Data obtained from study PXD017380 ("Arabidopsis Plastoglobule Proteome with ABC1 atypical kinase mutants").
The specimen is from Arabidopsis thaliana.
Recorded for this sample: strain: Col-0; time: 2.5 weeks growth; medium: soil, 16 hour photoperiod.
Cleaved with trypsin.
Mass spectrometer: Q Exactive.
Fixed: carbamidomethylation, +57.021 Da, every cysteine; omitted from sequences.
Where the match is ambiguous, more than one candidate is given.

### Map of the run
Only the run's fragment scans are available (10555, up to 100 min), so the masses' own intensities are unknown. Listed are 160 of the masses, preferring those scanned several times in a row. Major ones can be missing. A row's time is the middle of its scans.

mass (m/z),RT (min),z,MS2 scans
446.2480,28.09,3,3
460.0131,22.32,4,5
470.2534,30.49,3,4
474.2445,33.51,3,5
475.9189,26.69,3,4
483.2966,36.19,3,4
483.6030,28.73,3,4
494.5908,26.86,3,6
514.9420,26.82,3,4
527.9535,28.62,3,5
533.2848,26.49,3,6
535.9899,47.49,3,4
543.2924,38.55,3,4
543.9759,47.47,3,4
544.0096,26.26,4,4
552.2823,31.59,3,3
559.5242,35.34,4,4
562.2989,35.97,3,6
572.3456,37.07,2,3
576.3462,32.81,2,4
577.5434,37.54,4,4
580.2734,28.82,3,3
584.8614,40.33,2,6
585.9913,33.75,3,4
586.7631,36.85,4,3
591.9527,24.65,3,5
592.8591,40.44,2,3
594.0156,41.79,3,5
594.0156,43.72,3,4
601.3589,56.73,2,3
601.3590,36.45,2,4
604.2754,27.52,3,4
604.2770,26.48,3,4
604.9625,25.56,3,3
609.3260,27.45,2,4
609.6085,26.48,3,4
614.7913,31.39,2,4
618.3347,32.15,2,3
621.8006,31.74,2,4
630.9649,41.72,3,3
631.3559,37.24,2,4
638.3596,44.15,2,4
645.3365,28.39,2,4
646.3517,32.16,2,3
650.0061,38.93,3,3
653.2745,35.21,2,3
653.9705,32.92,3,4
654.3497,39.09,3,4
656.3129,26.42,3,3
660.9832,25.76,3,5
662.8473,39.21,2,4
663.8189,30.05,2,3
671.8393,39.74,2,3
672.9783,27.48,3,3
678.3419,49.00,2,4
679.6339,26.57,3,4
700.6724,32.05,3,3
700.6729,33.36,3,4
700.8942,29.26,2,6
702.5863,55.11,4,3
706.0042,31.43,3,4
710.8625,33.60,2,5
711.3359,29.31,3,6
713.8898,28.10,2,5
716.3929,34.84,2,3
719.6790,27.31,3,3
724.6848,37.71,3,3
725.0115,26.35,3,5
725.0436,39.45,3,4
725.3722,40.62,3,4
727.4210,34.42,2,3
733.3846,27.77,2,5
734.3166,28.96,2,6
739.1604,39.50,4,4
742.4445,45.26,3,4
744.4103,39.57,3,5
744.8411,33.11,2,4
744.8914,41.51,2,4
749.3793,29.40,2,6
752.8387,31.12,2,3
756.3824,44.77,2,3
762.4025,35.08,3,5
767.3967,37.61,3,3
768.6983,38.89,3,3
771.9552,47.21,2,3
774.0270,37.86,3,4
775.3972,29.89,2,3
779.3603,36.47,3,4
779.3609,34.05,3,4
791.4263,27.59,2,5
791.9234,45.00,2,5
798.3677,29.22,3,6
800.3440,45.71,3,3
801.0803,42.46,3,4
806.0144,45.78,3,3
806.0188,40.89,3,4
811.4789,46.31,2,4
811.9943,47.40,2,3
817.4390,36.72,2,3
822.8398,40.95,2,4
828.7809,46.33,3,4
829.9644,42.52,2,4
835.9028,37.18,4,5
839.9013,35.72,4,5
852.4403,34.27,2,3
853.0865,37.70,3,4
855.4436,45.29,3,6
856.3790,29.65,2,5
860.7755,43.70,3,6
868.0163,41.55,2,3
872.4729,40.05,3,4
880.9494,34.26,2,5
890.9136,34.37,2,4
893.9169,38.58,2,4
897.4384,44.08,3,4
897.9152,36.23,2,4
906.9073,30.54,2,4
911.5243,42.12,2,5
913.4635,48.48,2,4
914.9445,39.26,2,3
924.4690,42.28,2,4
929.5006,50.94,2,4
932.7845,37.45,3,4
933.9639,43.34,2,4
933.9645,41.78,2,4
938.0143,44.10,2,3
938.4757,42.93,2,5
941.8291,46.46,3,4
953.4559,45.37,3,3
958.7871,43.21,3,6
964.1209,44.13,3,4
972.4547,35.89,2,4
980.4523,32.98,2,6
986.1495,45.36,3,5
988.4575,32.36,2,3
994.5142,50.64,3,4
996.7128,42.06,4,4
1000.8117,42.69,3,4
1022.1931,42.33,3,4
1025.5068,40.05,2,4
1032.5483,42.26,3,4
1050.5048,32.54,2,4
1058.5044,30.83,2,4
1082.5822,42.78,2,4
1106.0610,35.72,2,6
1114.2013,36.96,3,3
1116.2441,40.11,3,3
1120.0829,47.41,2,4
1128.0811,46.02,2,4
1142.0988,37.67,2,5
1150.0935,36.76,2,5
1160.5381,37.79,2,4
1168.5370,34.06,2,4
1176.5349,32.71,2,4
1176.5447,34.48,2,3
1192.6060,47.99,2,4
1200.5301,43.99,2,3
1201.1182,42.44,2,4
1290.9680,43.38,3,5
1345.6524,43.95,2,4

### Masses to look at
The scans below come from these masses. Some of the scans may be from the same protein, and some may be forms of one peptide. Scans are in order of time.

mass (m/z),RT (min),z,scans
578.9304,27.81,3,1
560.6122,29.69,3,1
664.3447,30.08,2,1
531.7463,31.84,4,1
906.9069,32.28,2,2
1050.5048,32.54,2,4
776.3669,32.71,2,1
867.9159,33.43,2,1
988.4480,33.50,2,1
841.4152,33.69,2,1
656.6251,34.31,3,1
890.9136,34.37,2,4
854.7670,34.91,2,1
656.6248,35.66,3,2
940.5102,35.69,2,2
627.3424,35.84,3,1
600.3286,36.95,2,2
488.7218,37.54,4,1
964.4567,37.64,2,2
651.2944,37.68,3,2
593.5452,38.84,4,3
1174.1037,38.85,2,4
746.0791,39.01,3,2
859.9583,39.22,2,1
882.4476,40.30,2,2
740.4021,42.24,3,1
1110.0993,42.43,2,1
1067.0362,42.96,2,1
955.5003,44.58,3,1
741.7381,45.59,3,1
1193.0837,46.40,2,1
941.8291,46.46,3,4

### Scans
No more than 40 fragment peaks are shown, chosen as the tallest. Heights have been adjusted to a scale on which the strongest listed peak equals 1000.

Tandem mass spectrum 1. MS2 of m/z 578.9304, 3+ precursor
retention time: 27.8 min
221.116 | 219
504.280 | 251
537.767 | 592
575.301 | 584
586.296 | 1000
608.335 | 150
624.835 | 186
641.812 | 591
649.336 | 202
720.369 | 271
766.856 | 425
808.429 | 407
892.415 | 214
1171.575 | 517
Rank 1: SDTMEPHEAETFVNK, fairly high
Ions assigned:
537.767 → y9 2+
586.296 → y10 2+
608.335 → y5
641.812 → y11-H2O 2+
720.369 → y6-NH3
766.856 → y13 2+
808.429 → y7
1171.575 → y10

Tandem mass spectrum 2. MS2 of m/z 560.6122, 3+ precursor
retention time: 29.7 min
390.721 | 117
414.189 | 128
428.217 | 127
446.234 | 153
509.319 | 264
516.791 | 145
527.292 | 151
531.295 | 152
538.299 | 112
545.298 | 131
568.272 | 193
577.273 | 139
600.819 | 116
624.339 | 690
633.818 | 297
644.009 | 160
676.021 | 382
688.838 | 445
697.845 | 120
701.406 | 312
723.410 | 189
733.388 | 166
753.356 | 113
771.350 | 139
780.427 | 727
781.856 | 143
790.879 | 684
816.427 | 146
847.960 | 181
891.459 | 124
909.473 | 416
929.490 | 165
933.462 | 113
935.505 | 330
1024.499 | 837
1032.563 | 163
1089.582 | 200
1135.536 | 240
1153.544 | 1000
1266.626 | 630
Rank 1: VGEQLEDEGVDSFKK, high
Ions assigned:
390.721 → y7 2+
428.217 → int(GEQL)
446.234 → y8-H2O 2+
527.292 → b5
568.272 → y10-H2O 2+
577.273 → y10 2+
624.339 → y5
633.818 → y11 2+
688.838 → y12-H2O 2+
697.845 → y12 2+
723.410 → y6
771.350 → b7
780.427 → y7
790.879 → y14 2+
891.459 → y8-H2O
909.473 → y8
1024.499 → y9
1135.536 → y10-H2O
1153.544 → y10
1266.626 → y11

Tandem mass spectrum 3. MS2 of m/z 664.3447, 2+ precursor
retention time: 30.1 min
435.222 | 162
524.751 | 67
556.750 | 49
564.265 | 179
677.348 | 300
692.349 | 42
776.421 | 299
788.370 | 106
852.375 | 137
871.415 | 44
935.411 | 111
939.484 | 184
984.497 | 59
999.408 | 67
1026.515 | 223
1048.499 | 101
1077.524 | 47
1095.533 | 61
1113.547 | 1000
Rank 1: TLSSYVIEGGSSK, high
Ions assigned:
435.222 → y5
564.265 → y6
677.348 → y7
776.421 → y8
939.484 → y9
1026.515 → y10
1095.533 → y11-H2O
1113.547 → y11

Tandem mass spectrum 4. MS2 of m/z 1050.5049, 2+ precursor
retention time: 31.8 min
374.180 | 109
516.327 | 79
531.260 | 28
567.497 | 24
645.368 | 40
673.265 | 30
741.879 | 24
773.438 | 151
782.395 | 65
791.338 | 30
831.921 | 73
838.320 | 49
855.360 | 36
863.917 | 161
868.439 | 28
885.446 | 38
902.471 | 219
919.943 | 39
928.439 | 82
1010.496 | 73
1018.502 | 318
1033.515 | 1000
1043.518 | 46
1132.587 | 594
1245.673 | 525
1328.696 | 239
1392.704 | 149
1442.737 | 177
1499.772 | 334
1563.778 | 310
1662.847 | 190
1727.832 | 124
Rank 1: LMEYGNM(ox)LVMEQENVKR, high
Ions assigned:
374.180 → b3
516.327 → y4
645.368 → y5
773.438 → y6
782.395 → y13 2+
791.338 → b7-CH4SO
831.921 → y14-CH4SO 2+
838.320 → b7-NH3
863.917 → y14 2+
885.446 → y7-NH3
902.471 → y7
928.439 → y15 2+
1018.502 → parent-CH4SO 2+
1033.515 → y8
1132.587 → y9
1245.673 → y10
1392.704 → y11
1499.772 → y13-CH4SO
1563.778 → y13

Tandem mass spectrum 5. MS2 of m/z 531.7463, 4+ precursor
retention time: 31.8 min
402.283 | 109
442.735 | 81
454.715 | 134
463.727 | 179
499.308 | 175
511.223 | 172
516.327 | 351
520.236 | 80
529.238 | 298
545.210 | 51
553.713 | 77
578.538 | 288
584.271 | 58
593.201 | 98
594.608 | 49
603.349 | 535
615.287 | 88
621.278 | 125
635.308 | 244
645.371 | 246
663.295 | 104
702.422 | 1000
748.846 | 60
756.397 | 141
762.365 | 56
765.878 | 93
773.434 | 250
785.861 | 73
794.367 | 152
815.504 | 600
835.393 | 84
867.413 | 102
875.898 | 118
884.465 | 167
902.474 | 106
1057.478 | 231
Compared with scan 4, this peptide measures about 23.96 Da heavier. Recurring here: that scan's y4, y5 and y6. Shifted by that mass, divided by the ion's charge: that scan's y8 to 1057.478, y13 2+ to 794.367, y14 2+ to 875.898.
Rank 1: LMEYGNM(ox)LVMEQENVKR plus an aluminium ion in place of three protons (+23.958 Da), site not determined, fairly high
Ions assigned:
402.283 → y3
454.715 → y7-H2O 2+
499.308 → y4-NH3
516.327 → y4
520.236 → y8-H2O 2+
529.238 → y8 2+
584.271 → y14 3+
635.308 → y10 2+
645.371 → y5
756.397 → y6-NH3
762.365 → y13-CH4SO 2+
773.434 → y6
785.861 → y13-NH3 2+
794.367 → y13 2+
875.898 → y14 2+
1057.478 → y8

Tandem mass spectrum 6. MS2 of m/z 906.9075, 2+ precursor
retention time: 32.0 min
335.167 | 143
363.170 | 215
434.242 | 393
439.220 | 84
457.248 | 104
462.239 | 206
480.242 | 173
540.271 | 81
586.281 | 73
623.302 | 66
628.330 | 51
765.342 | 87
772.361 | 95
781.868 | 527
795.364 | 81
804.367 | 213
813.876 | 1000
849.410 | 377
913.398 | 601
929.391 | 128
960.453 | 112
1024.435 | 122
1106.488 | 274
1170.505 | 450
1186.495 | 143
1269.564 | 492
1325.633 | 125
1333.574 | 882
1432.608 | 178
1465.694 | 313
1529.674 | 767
Rank 1: EGPPVFEQPEM(diox)TYEK, fairly high
Ions assigned:
363.170 → b4-H2O
439.220 → y3
462.239 → b5-H2O
480.242 → b5
540.271 → y4
765.342 → y12 2+
813.876 → y13 2+
929.391 → y7
1186.495 → y9
1333.574 → y10
1432.608 → y11
1529.674 → y12

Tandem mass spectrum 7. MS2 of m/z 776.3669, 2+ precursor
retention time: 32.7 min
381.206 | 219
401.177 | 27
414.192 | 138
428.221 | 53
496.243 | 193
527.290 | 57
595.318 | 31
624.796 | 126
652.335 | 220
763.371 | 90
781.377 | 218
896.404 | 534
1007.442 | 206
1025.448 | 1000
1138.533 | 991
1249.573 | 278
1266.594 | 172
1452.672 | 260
Relative to scan 2, the neutral mass is about 128.10 Da lighter. The peaks in common include scan 2's b5. Moved by the same mass: scan 2's y5 to 496.243 (y4 here), y6 to 595.318 (y5 here), y7 to 652.335 (y6 here), y8 to 781.377 (y7 here), y9 to 896.404 (y8 here).
Rank 1: VGEQLEDEGVDSFK, high
Ions assigned:
496.243 → y4
527.290 → b5
595.318 → y5
624.796 → y11-H2O 2+
652.335 → y6
763.371 → y7-H2O
781.377 → y7
896.404 → y8
1007.442 → y9-H2O
1025.448 → y9
1138.533 → y10
1249.573 → y11-NH3
1266.594 → y11

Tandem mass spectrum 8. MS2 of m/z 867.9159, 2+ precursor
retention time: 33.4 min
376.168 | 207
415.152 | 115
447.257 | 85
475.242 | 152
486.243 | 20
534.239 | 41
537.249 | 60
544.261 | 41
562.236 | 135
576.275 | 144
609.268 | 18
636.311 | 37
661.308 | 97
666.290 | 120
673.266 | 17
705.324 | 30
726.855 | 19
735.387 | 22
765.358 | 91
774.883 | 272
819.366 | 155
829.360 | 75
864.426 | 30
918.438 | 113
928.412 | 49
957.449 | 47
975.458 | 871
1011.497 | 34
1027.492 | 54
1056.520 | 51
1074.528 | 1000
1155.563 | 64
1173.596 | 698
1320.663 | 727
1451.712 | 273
Rank 1: DAPMFVVGVNEHEYK, high
Ions assigned:
376.168 → int(PMF)
475.242 → int(PMFV)
534.239 → a5
562.236 → b5
576.275 → y4
661.308 → b6
705.324 → y5
774.883 → y13 2+
819.366 → y6
918.438 → y7
957.449 → y8-H2O
975.458 → y8
1056.520 → y9-H2O
1074.528 → y9
1173.596 → y10
1320.663 → y11
1451.712 → y12

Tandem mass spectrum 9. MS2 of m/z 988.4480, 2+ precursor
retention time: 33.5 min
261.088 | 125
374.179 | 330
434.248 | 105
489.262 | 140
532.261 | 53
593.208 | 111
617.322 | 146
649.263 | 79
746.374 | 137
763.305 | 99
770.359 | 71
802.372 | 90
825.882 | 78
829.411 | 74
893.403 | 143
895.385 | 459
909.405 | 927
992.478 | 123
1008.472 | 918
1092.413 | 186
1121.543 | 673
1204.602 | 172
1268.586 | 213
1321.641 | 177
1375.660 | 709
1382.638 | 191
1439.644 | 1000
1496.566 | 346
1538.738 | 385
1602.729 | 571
Against scan 4, this peptide measures about 124.11 Da lighter. Shared peaks include scan 4's b3. Shifted by that mass: scan 4's y8 to 909.405 (y7 here), y9 to 1008.472 (y8 here), y10 to 1121.543 (y9 here), y11 to 1268.586 (y10 here), y13 to 1439.644 (y12 here).
Rank 1: LMEYGNM(ox)LVM(diox)EQENVK, fairly high
Ions assigned:
374.179 → b3
489.262 → y4
617.322 → y5
746.374 → y6
909.405 → y7
1008.472 → y8
1121.543 → y9
1204.602 → y10-CH4SO
1268.586 → y10
1375.660 → y12-CH4SO
1382.638 → y11
1439.644 → y12
1602.729 → y13

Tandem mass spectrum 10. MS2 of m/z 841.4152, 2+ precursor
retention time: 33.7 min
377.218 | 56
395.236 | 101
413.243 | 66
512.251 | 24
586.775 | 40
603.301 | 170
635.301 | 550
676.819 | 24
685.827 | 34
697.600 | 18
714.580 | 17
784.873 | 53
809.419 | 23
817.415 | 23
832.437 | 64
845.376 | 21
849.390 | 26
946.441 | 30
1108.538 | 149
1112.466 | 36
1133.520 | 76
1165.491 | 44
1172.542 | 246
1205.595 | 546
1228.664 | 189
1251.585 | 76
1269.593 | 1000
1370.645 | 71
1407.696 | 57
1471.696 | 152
Rank 1: LPTTPPESM(ox)TVSMFK, fairly high or LPTTPPESMTVSM(ox)FK, very low
Ions assigned, taking the likeliest candidate:
395.236 → b4-H2O
413.243 → b4
512.251 → y4
586.775 → y10 2+
603.301 → y11-CH4SO 2+
635.301 → y11 2+
676.819 → y12-H2O 2+
685.827 → y12 2+
784.873 → y14 2+
809.419 → parent-CH4SO 2+
946.441 → y8
1108.538 → y10-CH4SO
1172.542 → y10
1205.595 → y11-CH4SO
1251.585 → y11-H2O
1269.593 → y11
1370.645 → y12
1407.696 → y13-CH4SO
1471.696 → y13

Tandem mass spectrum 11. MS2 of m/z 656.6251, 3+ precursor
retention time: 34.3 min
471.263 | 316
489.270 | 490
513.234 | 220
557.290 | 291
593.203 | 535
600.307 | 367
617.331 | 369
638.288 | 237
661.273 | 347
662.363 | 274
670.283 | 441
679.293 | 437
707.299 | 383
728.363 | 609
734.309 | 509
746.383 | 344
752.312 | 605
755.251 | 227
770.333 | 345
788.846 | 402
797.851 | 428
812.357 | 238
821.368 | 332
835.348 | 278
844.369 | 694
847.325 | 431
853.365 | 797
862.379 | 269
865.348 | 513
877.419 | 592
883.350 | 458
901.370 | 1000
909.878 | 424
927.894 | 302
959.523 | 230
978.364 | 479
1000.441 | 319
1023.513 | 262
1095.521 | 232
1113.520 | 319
Relative to scan 5, this peptide measures about 156.10 Da lighter. Shifted by that mass, divided by the ion's charge: scan 5's y5 to 489.270 (y4 here), y6 to 617.331 (y5 here), y8 to 901.370 (y7 here), y14 2+ to 797.851 (y13 2+ here).
Rank 1: LMEYGNM(ox)LVMEQENVK and an aluminium ion in place of three protons (+23.958 Da), position not fixed by the fragments, fairly high
Ions assigned:
471.263 → y4-H2O
489.270 → y4
600.307 → y5-NH3
617.331 → y5
679.293 → y11-NH3 2+
752.312 → y6-H2O
770.333 → y6
788.846 → y13-H2O 2+
797.851 → y13 2+
853.365 → y14-H2O 2+
862.379 → y14 2+
883.350 → y7-H2O
901.370 → y7
927.894 → y15 2+
1000.441 → y8
1095.521 → y9-H2O
1113.520 → y9

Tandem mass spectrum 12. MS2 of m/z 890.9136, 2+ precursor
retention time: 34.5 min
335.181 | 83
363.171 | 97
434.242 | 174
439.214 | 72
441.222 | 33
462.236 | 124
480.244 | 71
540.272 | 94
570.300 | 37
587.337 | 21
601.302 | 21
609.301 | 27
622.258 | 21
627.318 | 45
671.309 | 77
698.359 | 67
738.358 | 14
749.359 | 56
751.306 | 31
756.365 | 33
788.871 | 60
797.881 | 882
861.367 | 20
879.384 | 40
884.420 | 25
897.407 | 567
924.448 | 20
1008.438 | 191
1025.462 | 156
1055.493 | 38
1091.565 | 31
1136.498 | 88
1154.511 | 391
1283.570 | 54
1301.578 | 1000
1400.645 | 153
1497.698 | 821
Compared with scan 6, the neutral mass is about 31.99 Da lighter. The peaks in common include scan 6's b5, y3 and y4. Moved by the same mass: that scan's y7 to 897.407, y9 to 1154.511, y10 to 1301.578, y11 to 1400.645, y12 to 1497.698.
Rank 1: EGPPVFEQPEMTYEK, high
Ions assigned:
363.171 → b4-H2O
439.214 → y3
462.236 → b5-H2O
480.244 → b5
540.272 → y4
601.302 → int(PVFEQ)
609.301 → b6-H2O
622.258 → int(PEMTY)
627.318 → b6
671.309 → y5
698.359 → int(PPVFEQ)
738.358 → b7-H2O
749.359 → y12 2+
751.306 → int(PEMTYE)
756.365 → b7
788.871 → y13-H2O 2+
797.881 → y13 2+
879.384 → y7-H2O
884.420 → b8
897.407 → y7
1008.438 → y8-NH3
1025.462 → y8
1136.498 → y9-H2O
1154.511 → y9
1283.570 → y10-H2O
1301.578 → y10
1400.645 → y11
1497.698 → y12

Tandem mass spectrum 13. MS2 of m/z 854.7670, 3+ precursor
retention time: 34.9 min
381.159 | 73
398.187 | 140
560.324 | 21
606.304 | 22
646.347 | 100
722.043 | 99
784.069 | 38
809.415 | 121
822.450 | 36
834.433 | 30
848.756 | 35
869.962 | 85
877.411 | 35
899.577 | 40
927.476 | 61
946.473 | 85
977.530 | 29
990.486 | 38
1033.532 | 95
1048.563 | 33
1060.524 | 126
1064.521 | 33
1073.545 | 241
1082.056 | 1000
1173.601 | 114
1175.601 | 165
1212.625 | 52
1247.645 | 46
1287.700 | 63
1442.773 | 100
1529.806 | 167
Rank 1: NPWPNVDAHSGVLLNHYGLTEAR with an M+2 precursor, fairly high
Ions assigned:
381.159 → b3-NH3
398.187 → b3
646.347 → y6
809.415 → y7
946.473 → y8
1033.532 → y19 2+
1060.524 → y9
1073.545 → y20-NH3 2+
1082.056 → y20 2+
1173.601 → y10
1442.773 → y13
1529.806 → y14

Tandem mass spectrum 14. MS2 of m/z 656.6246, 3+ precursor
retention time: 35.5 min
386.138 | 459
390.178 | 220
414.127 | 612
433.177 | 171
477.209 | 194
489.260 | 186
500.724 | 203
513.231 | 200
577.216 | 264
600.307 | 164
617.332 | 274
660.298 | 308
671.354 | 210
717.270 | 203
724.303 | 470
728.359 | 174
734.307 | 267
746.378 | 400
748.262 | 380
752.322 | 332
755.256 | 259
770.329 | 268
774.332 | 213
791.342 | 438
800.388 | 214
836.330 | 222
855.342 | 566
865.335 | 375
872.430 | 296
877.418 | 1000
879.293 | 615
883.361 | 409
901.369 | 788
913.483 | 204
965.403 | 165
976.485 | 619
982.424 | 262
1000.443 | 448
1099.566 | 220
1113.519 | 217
Rank 1: LM(ox)EYGNMLVMEQENVK + an aluminium ion in place of three protons (+23.958 Da) (site open), low
Ions assigned:
489.260 → y4
500.724 → y8 2+
600.307 → y5-NH3
617.332 → y5
660.298 → b6-CH4SO
724.303 → b6
752.322 → y6-H2O
770.329 → y6
791.342 → b7-CH4SO
855.342 → b7
883.361 → y7-H2O
901.369 → y7
982.424 → y8-H2O
1000.443 → y8
1113.519 → y9

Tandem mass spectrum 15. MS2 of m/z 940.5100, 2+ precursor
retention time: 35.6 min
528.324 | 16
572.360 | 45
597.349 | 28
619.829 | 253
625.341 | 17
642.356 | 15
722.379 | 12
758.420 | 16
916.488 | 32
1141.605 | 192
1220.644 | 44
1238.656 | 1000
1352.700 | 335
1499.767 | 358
Rank 1: GPIIFNPPQSAADVAQVR, fairly high
Ions assigned:
528.324 → b5
572.360 → y5
619.829 → y12 2+
625.341 → b6-NH3
642.356 → b6
758.420 → y7
916.488 → y9
1141.605 → y11
1220.644 → y12-H2O
1238.656 → y12
1352.700 → y13
1499.767 → y14

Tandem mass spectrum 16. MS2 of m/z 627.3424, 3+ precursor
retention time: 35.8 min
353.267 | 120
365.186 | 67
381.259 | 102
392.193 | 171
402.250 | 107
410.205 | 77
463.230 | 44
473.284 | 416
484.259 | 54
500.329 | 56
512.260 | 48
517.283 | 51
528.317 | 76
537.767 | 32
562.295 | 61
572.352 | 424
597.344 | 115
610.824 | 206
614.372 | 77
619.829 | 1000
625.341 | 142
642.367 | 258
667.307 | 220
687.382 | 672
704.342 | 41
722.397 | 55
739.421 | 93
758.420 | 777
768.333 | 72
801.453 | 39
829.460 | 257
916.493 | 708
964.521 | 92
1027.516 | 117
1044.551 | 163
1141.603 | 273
The same neutral mass as scan 15, at another charge and at about the same time. Recurring here: that scan's b5, b6, y5, y7, y9, y11 and y12 2+.
Rank 1: GPIIFNPPQSAADVAQVR, high
Ions assigned:
381.259 → b4
402.250 → y3
410.205 → int(PPQS)
473.284 → y4
500.329 → a5
528.317 → b5
562.295 → y11-H2O 2+
572.352 → y5
610.824 → y12-H2O 2+
614.372 → a6
619.829 → y12 2+
625.341 → b6-NH3
642.367 → b6
687.382 → y6
722.397 → b7-NH3
739.421 → b7
758.420 → y7
829.460 → y8
916.493 → y9
964.521 → b9
1027.516 → y10-NH3
1044.551 → y10
1141.603 → y11

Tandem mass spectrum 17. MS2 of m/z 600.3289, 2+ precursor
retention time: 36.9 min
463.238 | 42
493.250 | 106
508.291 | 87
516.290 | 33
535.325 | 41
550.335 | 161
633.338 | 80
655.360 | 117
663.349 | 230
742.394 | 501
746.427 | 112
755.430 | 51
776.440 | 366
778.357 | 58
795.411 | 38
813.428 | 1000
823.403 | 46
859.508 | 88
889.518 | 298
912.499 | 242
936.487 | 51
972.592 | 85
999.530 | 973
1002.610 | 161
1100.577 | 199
Rank 1: VTSVASFFVSR, high
Ions assigned:
508.291 → y4
655.360 → y5
742.394 → y6
813.428 → y7
912.499 → y8
999.530 → y9
1100.577 → y10

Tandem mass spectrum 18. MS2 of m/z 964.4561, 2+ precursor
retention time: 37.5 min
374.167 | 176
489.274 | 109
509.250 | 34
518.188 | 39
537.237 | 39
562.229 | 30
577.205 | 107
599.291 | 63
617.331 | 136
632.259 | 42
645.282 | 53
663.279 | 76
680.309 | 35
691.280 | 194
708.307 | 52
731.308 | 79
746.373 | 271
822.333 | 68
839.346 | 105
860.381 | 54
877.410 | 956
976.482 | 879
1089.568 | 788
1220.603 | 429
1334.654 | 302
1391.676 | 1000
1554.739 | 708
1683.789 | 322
Relative to scan 9, this peptide measures about 47.98 Da lighter. The peaks in common include scan 9's y4, y5 and y6. Moved by the same mass: scan 9's y10 to 1220.603, y11 to 1334.654, y12 to 1391.676, y13 to 1554.739.
Rank 1: LMEYGNMLVMEQENVK, high
Ions assigned:
489.274 → y4
537.237 → b4
617.331 → y5
680.309 → a6
691.280 → b6-NH3
708.307 → b6
746.373 → y6
839.346 → b7
860.381 → y7-NH3
877.410 → y7
976.482 → y8
1089.568 → y9
1220.603 → y10
1334.654 → y11
1391.676 → y12
1554.739 → y13
1683.789 → y14

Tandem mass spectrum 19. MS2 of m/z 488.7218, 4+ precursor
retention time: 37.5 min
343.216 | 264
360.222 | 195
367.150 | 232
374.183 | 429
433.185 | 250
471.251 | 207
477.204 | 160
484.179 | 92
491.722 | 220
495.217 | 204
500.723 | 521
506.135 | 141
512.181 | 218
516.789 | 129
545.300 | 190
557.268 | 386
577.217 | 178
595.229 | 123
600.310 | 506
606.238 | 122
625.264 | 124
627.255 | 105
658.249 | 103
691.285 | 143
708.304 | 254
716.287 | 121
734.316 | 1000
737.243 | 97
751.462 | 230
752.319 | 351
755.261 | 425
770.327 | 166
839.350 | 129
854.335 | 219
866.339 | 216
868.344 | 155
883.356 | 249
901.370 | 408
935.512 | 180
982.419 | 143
Rank 1: LMEYGNMLVMEQENVK with an aluminium ion in place of three protons (+23.958 Da); the site is not settled, low
Ions assigned:
360.222 → y3
471.251 → y4-H2O
491.722 → y8-H2O 2+
500.723 → y8 2+
512.181 → int(VME(al)Q)
557.268 → y9 2+
600.310 → y5-NH3
691.285 → b6-NH3
708.304 → b6
752.319 → y6-H2O
770.327 → y6
839.350 → b7
883.356 → y7-H2O
901.370 → y7
982.419 → y8-H2O

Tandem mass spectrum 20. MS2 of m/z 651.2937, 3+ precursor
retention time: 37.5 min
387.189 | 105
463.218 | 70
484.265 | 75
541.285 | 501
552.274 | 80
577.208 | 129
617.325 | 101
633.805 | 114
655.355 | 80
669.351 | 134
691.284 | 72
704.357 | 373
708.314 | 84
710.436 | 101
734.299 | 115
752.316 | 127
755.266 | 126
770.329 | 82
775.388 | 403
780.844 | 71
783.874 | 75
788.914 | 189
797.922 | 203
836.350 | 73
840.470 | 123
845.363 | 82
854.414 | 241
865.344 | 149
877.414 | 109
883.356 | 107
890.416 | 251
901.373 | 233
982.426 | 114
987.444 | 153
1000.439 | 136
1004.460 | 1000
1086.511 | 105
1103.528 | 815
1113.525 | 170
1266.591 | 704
Rank 1: LMEYGNMLVMEQENVK + an aluminium ion in place of three protons (+23.958 Da) (site open), low
Ions assigned:
617.325 → y5
691.284 → b6-NH3
752.316 → y6-H2O
770.329 → y6
780.844 → y13-H2O 2+
845.363 → y14-H2O 2+
883.356 → y7-H2O
901.373 → y7
982.426 → y8-H2O
1000.439 → y8
1113.525 → y9

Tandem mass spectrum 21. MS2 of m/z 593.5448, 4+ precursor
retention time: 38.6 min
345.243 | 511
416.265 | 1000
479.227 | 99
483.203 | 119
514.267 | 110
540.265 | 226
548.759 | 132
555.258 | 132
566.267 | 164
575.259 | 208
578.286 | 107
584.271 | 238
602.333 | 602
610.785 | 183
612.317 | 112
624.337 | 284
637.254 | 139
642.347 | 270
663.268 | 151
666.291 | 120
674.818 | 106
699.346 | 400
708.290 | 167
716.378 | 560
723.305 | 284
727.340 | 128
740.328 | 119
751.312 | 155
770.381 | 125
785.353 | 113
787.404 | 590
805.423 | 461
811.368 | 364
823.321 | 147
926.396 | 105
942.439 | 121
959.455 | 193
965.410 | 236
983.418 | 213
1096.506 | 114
Rank 1: VQLAETYLSQAALGDANADAIGR, carrying an aluminium ion in place of three protons (+23.958 Da) at an undetermined site, fairly high
Ions assigned:
416.265 → y4
483.203 → y10-H2O 2+
548.759 → y11 2+
555.258 → y5
575.259 → y12-H2O 2+
584.271 → y12 2+
610.785 → y13-H2O 2+
624.337 → b6-H2O
642.347 → b6
674.818 → y14-H2O 2+
723.305 → y7-NH3
727.340 → y15 2+
740.328 → y7
787.404 → b7-H2O
805.423 → b7
811.368 → y8
926.396 → y9
965.410 → y10-H2O
983.418 → y10
1096.506 → y11

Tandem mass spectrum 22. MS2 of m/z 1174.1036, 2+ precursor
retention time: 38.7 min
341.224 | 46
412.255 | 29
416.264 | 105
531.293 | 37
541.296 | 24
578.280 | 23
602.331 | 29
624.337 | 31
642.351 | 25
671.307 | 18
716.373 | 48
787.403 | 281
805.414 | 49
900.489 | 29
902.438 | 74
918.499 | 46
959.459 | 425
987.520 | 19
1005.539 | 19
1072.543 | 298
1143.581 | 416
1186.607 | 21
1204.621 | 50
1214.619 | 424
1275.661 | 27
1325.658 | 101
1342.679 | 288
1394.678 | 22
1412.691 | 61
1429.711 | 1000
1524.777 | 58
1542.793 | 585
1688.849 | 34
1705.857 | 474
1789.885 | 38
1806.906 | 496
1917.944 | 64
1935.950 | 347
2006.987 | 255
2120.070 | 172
Relative to scan 21, the neutral mass is about 23.96 Da lighter. Recurring here: scan 21's b6, b7 and y4. Shifted by that mass: scan 21's y5 to 531.293, y7 to 716.373, y8 to 787.403, y9 to 902.438, y10 to 959.459.
Rank 1: VQLAETYLSQAALGDANADAIGR, high
Ions assigned:
341.224 → b3
412.255 → b4
416.264 → y4
531.293 → y5
541.296 → b5
602.331 → y6
624.337 → b6-H2O
642.351 → b6
716.373 → y7
787.403 → y8
805.414 → b7
900.489 → b8-H2O
902.438 → y9
918.499 → b8
959.459 → y10
987.520 → b9-H2O
1005.539 → b9
1072.543 → y11
1143.581 → y12
1186.607 → b11-H2O
1204.621 → b11
1214.619 → y13
1275.661 → b12
1325.658 → y14-NH3
1342.679 → y14
1412.691 → y15-NH3
1429.711 → y15
1524.777 → y16-H2O
1542.793 → y16
1705.857 → y17
1789.885 → y18-NH3
1806.906 → y18
1917.944 → y19-H2O
1935.950 → y19
2006.987 → y20
2120.070 → y21

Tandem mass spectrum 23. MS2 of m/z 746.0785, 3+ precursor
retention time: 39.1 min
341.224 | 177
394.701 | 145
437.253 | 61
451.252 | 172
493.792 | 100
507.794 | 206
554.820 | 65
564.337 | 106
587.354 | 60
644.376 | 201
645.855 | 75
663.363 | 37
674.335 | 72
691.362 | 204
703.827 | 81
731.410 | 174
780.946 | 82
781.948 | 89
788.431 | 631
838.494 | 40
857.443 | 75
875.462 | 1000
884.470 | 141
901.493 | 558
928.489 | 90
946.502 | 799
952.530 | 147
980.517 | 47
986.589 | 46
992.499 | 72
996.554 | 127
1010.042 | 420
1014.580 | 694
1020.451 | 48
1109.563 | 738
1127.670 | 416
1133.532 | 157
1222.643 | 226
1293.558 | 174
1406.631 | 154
Rank 1: QTHPNLPLILYASGSGGLLER, high
Ions assigned:
451.252 → b8 2+
507.794 → b9 2+
564.337 → b10 2+
587.354 → y5
644.376 → y6
663.363 → a6
674.335 → b6-NH3
691.362 → b6
731.410 → y7
788.431 → y8
857.443 → y9-H2O
875.462 → y9
884.470 → b8-NH3
901.493 → b8
928.489 → y10-H2O
946.502 → y10
986.589 → a9
1014.580 → b9
1109.563 → y11
1127.670 → b10
1222.643 → y12

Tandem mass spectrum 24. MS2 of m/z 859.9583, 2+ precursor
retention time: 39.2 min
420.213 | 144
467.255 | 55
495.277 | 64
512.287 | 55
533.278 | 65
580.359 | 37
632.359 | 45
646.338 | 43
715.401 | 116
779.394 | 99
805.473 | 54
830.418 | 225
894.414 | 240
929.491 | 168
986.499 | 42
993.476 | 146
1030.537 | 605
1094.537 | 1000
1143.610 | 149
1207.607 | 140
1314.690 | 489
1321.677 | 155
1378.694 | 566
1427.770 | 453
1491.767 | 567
Rank 1: VQLGNITVDM(ox)VIGGMR, high
Ions assigned:
512.287 → b5
533.278 → y5
632.359 → y6
779.394 → y7
830.418 → y8-CH4SO
894.414 → y8
929.491 → y9-CH4SO
993.476 → y9
1030.537 → y10-CH4SO
1094.537 → y10
1207.607 → y11
1314.690 → y13-CH4SO
1321.677 → y12
1378.694 → y13
1427.770 → y14-CH4SO
1491.767 → y14

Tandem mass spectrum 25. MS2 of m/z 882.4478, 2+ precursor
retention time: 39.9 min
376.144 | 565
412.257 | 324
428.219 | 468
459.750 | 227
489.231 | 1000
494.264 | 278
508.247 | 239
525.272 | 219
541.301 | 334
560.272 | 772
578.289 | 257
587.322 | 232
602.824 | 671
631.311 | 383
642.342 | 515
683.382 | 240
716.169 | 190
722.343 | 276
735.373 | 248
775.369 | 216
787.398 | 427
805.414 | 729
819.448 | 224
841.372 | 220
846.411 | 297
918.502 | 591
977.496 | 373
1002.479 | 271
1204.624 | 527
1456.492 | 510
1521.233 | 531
Compared with scan 22, the neutral mass is about 583.31 Da lighter. Shared peaks include scan 22's b4, b5, b6, b7, b8 and b11. Shifted by that mass: that scan's y10 to 376.144 (y4 here), y11 to 489.231 (y5 here), y12 to 560.272 (y6 here), y13 to 631.311 (y7 here), y15 to 846.411 (y9 here).
Rank 1: VQLAETYLSQAALGDAN, high
Ions assigned:
376.144 → y4
412.257 → b4
489.231 → y5
541.301 → b5
560.272 → y6
631.311 → y7
642.342 → b6
787.398 → b7-H2O
805.414 → b7
846.411 → y9
918.502 → b8
1204.624 → b11

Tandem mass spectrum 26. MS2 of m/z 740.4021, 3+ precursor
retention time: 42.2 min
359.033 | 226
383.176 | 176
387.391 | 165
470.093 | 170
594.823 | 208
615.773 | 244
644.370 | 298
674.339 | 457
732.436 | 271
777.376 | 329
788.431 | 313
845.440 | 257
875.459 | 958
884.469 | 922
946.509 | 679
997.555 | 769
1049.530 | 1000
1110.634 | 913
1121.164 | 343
Against scan 23, the neutral mass is about 17.03 Da lighter. Shared peaks include scan 23's y6, y8, y9 and y10. Shifted by that mass: that scan's b6 to 674.339, b8 to 884.469, b9 to 997.555, b10 to 1110.634.
Rank 1: (pyro)-QTHPNLPLILYASGSGGLLER, fairly high
Ions assigned:
644.370 → y6
674.339 → b6
788.431 → y8
845.440 → b17 2+
875.459 → y9
884.469 → b8
946.509 → y10
997.555 → b9
1110.634 → b10

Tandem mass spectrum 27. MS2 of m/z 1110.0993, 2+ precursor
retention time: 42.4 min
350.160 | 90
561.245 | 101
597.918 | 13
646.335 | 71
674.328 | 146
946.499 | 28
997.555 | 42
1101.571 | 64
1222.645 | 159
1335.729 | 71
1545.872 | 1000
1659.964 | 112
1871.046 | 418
Same neutral mass as scan 26, in a different charge state and at about the same time. The peaks in common include scan 26's b6, b9 and y10.
Rank 1: (pyro)-QTHPNLPLILYASGSGGLLER, fairly high
Ions assigned:
561.245 → b5
646.335 → a6
674.328 → b6
946.499 → y10
997.555 → b9
1101.571 → parent-NH3 2+
1222.645 → y12
1335.729 → y13
1545.872 → y15

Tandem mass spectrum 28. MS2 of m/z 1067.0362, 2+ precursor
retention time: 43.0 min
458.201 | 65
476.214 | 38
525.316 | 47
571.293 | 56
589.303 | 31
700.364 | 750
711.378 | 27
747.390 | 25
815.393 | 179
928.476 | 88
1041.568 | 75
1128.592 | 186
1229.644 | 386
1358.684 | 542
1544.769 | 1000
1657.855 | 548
Rank 1: GM(ox)TGLLWETSLLDPEEGIR, high
Ions assigned:
476.214 → b5
571.293 → b6-H2O
589.303 → b6
700.364 → y6
815.393 → y7
928.476 → y8
1041.568 → y9
1128.592 → y10
1229.644 → y11
1358.684 → y12
1544.769 → y13
1657.855 → y14

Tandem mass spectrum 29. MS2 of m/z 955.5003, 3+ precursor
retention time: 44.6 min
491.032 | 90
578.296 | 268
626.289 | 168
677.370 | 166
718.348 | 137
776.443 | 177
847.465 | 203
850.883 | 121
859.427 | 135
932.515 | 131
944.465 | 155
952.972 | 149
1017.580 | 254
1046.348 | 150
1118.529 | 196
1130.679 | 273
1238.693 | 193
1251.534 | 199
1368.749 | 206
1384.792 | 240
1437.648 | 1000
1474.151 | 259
Rank 1: VSPAIDHLDATDSDPLSLGLAVVGM(ox)LNK, fairly high
Ions assigned:
578.296 → y5
677.370 → y6
776.443 → y7
847.465 → y8
952.972 → b19 2+
1017.580 → y10
1130.679 → y11
1437.648 → b14

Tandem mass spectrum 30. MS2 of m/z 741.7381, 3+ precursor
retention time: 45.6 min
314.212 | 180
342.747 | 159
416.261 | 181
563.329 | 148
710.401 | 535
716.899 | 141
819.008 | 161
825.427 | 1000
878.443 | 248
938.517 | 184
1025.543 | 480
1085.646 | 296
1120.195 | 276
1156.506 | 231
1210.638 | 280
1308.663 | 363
Rank 1: IVTLVDQFPGQSIDFFGALR, fairly high
Ions assigned:
314.212 → b3
416.261 → y4
563.329 → y5
710.401 → y6
825.427 → y7
938.517 → y8
1025.543 → y9
1210.638 → y11

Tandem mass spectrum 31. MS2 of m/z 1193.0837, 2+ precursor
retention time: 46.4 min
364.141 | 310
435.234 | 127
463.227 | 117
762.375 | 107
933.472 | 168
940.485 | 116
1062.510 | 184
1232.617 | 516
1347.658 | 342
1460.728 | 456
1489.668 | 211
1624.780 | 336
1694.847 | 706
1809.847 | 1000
Rank 1: YEAVIDAYLDGLEASGLDDLSR, fairly high
Ions assigned:
463.227 → b4
762.375 → b7
933.472 → y9
1062.510 → y10
1232.617 → y12
1347.658 → y13
1460.728 → y14
1694.847 → y16
1809.847 → y17

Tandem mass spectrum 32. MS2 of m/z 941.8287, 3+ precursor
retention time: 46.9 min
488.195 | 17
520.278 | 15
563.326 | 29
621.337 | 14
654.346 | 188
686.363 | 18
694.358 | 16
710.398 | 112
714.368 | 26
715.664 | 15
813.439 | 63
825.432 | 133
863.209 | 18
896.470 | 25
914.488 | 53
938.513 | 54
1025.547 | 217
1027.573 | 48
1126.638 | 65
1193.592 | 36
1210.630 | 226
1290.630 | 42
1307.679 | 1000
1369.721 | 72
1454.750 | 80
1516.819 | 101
Against scan 30, this peptide measures about 600.27 Da heavier. Shared peaks include scan 30's y5, y6, y7, y8, y9 and y11. Shifted by that mass: that scan's b3 to 914.488 (b8 here).
Rank 1: IKDEDIVTLVDQFPGQSIDFFGALR, high
Ions assigned:
563.326 → y5
621.337 → b11 2+
654.346 → y12 2+
710.398 → y6
714.368 → b6
813.439 → b7
825.432 → y7
896.470 → b8-H2O
914.488 → b8
938.513 → y8
1025.547 → y9
1027.573 → b9
1126.638 → b10
1193.592 → y11-NH3
1210.630 → y11
1307.679 → y12
1369.721 → b12
1454.750 → y13

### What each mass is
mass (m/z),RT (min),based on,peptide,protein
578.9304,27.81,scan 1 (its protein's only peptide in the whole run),SDTMEPHEAETFVNK,PIP (rests on one peptide)
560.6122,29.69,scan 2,VGEQLEDEGVDSFKK,Transaldolase (A0A654G0W2)
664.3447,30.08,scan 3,TLSSYVIEGGSSK,HEME2
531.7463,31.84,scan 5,LMEYGNM(ox)LVMEQENVKR + an aluminium ion in place of three protons (+23.958 Da) (site open),RCA
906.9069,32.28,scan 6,EGPPVFEQPEM(diox)TYEK,RCA
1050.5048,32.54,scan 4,LMEYGNM(ox)LVMEQENVKR,RCA
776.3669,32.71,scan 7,VGEQLEDEGVDSFK,Transaldolase (A0A654G0W2)
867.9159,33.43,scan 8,DAPMFVVGVNEHEYK,GAPC2 (or a close relative)
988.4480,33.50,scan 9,LMEYGNM(ox)LVM(diox)EQENVK,RCA
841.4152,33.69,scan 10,LPTTPPESM(ox)TVSMFK (site uncertain),DHQS
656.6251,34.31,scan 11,"LMEYGNM(ox)LVMEQENVK and an aluminium ion in place of three protons (+23.958 Da), position not fixed by the fragments",RCA
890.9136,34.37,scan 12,EGPPVFEQPEMTYEK,RCA
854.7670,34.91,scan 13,NPWPNVDAHSGVLLNHYGLTEAR with an M+2 precursor,CSY4
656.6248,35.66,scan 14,"LM(ox)EYGNMLVMEQENVK and an aluminium ion in place of three protons (+23.958 Da), position not fixed by the fragments (only a guess)","RCA, if the peptide is right"
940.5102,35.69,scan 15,GPIIFNPPQSAADVAQVR,HEME2
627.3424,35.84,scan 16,GPIIFNPPQSAADVAQVR,HEME2
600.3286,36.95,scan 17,VTSVASFFVSR,Transaldolase (A0A654G0W2)
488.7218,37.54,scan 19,"LMEYGNMLVMEQENVK and an aluminium ion in place of three protons (+23.958 Da), position not fixed by the fragments (only a guess)","RCA, if the peptide is right"
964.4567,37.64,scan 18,LMEYGNMLVMEQENVK,RCA
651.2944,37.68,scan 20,LMEYGNMLVMEQENVK with an aluminium ion in place of three protons (+23.958 Da) (unlocalised) (only a guess),"RCA, if the peptide is right"
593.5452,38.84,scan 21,"VQLAETYLSQAALGDANADAIGR plus an aluminium ion in place of three protons (+23.958 Da), site not determined",RCA
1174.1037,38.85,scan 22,VQLAETYLSQAALGDANADAIGR,RCA
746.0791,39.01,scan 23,QTHPNLPLILYASGSGGLLER,HEME2
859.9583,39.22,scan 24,VQLGNITVDM(ox)VIGGMR,CSY4
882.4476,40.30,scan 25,VQLAETYLSQAALGDAN,RCA
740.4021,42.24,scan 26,(pyro)-QTHPNLPLILYASGSGGLLER,HEME2
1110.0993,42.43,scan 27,(pyro)-QTHPNLPLILYASGSGGLLER,HEME2
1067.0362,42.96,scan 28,GM(ox)TGLLWETSLLDPEEGIR,CSY4
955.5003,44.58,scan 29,VSPAIDHLDATDSDPLSLGLAVVGM(ox)LNK,OPR3
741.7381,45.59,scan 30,IVTLVDQFPGQSIDFFGALR,RCA
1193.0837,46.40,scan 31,YEAVIDAYLDGLEASGLDDLSR,Transaldolase (A0A654G0W2)
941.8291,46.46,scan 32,IKDEDIVTLVDQFPGQSIDFFGALR,RCA

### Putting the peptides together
- Scans 2, 7, 17 and 31: 4 peptides of Transaldolase (AN1_LOCUS22108, A0A654G0W2). These scans cover residues 241-273 and 403-417 of its 438 residues.
- Scans 3, 15, 16, 23, 26 and 27: 3 peptides of Uroporphyrinogen decarboxylase 2, chloroplastic (HEME2, O22886). These scans cover residues 143-160, 197-209 and 283-303 of its 394 residues.
- Scans 4, 5, 6, 9, 11, 12, 18, 21, 22, 25, 30 and 32: 7 peptides of Ribulose bisphosphate carboxylase/oxygenase activase, chloroplastic (RCA, P10896). These scans cover residues 325-349 and 378-432 of its 474 residues. Scans 14, 19 and 20 may belong here too.
- Scans 13, 24 and 28: 3 peptides of Citrate synthase 4, mitochondrial (CSY4, P20115). These scans cover residues 66-100 and 403-425 of its 474 residues.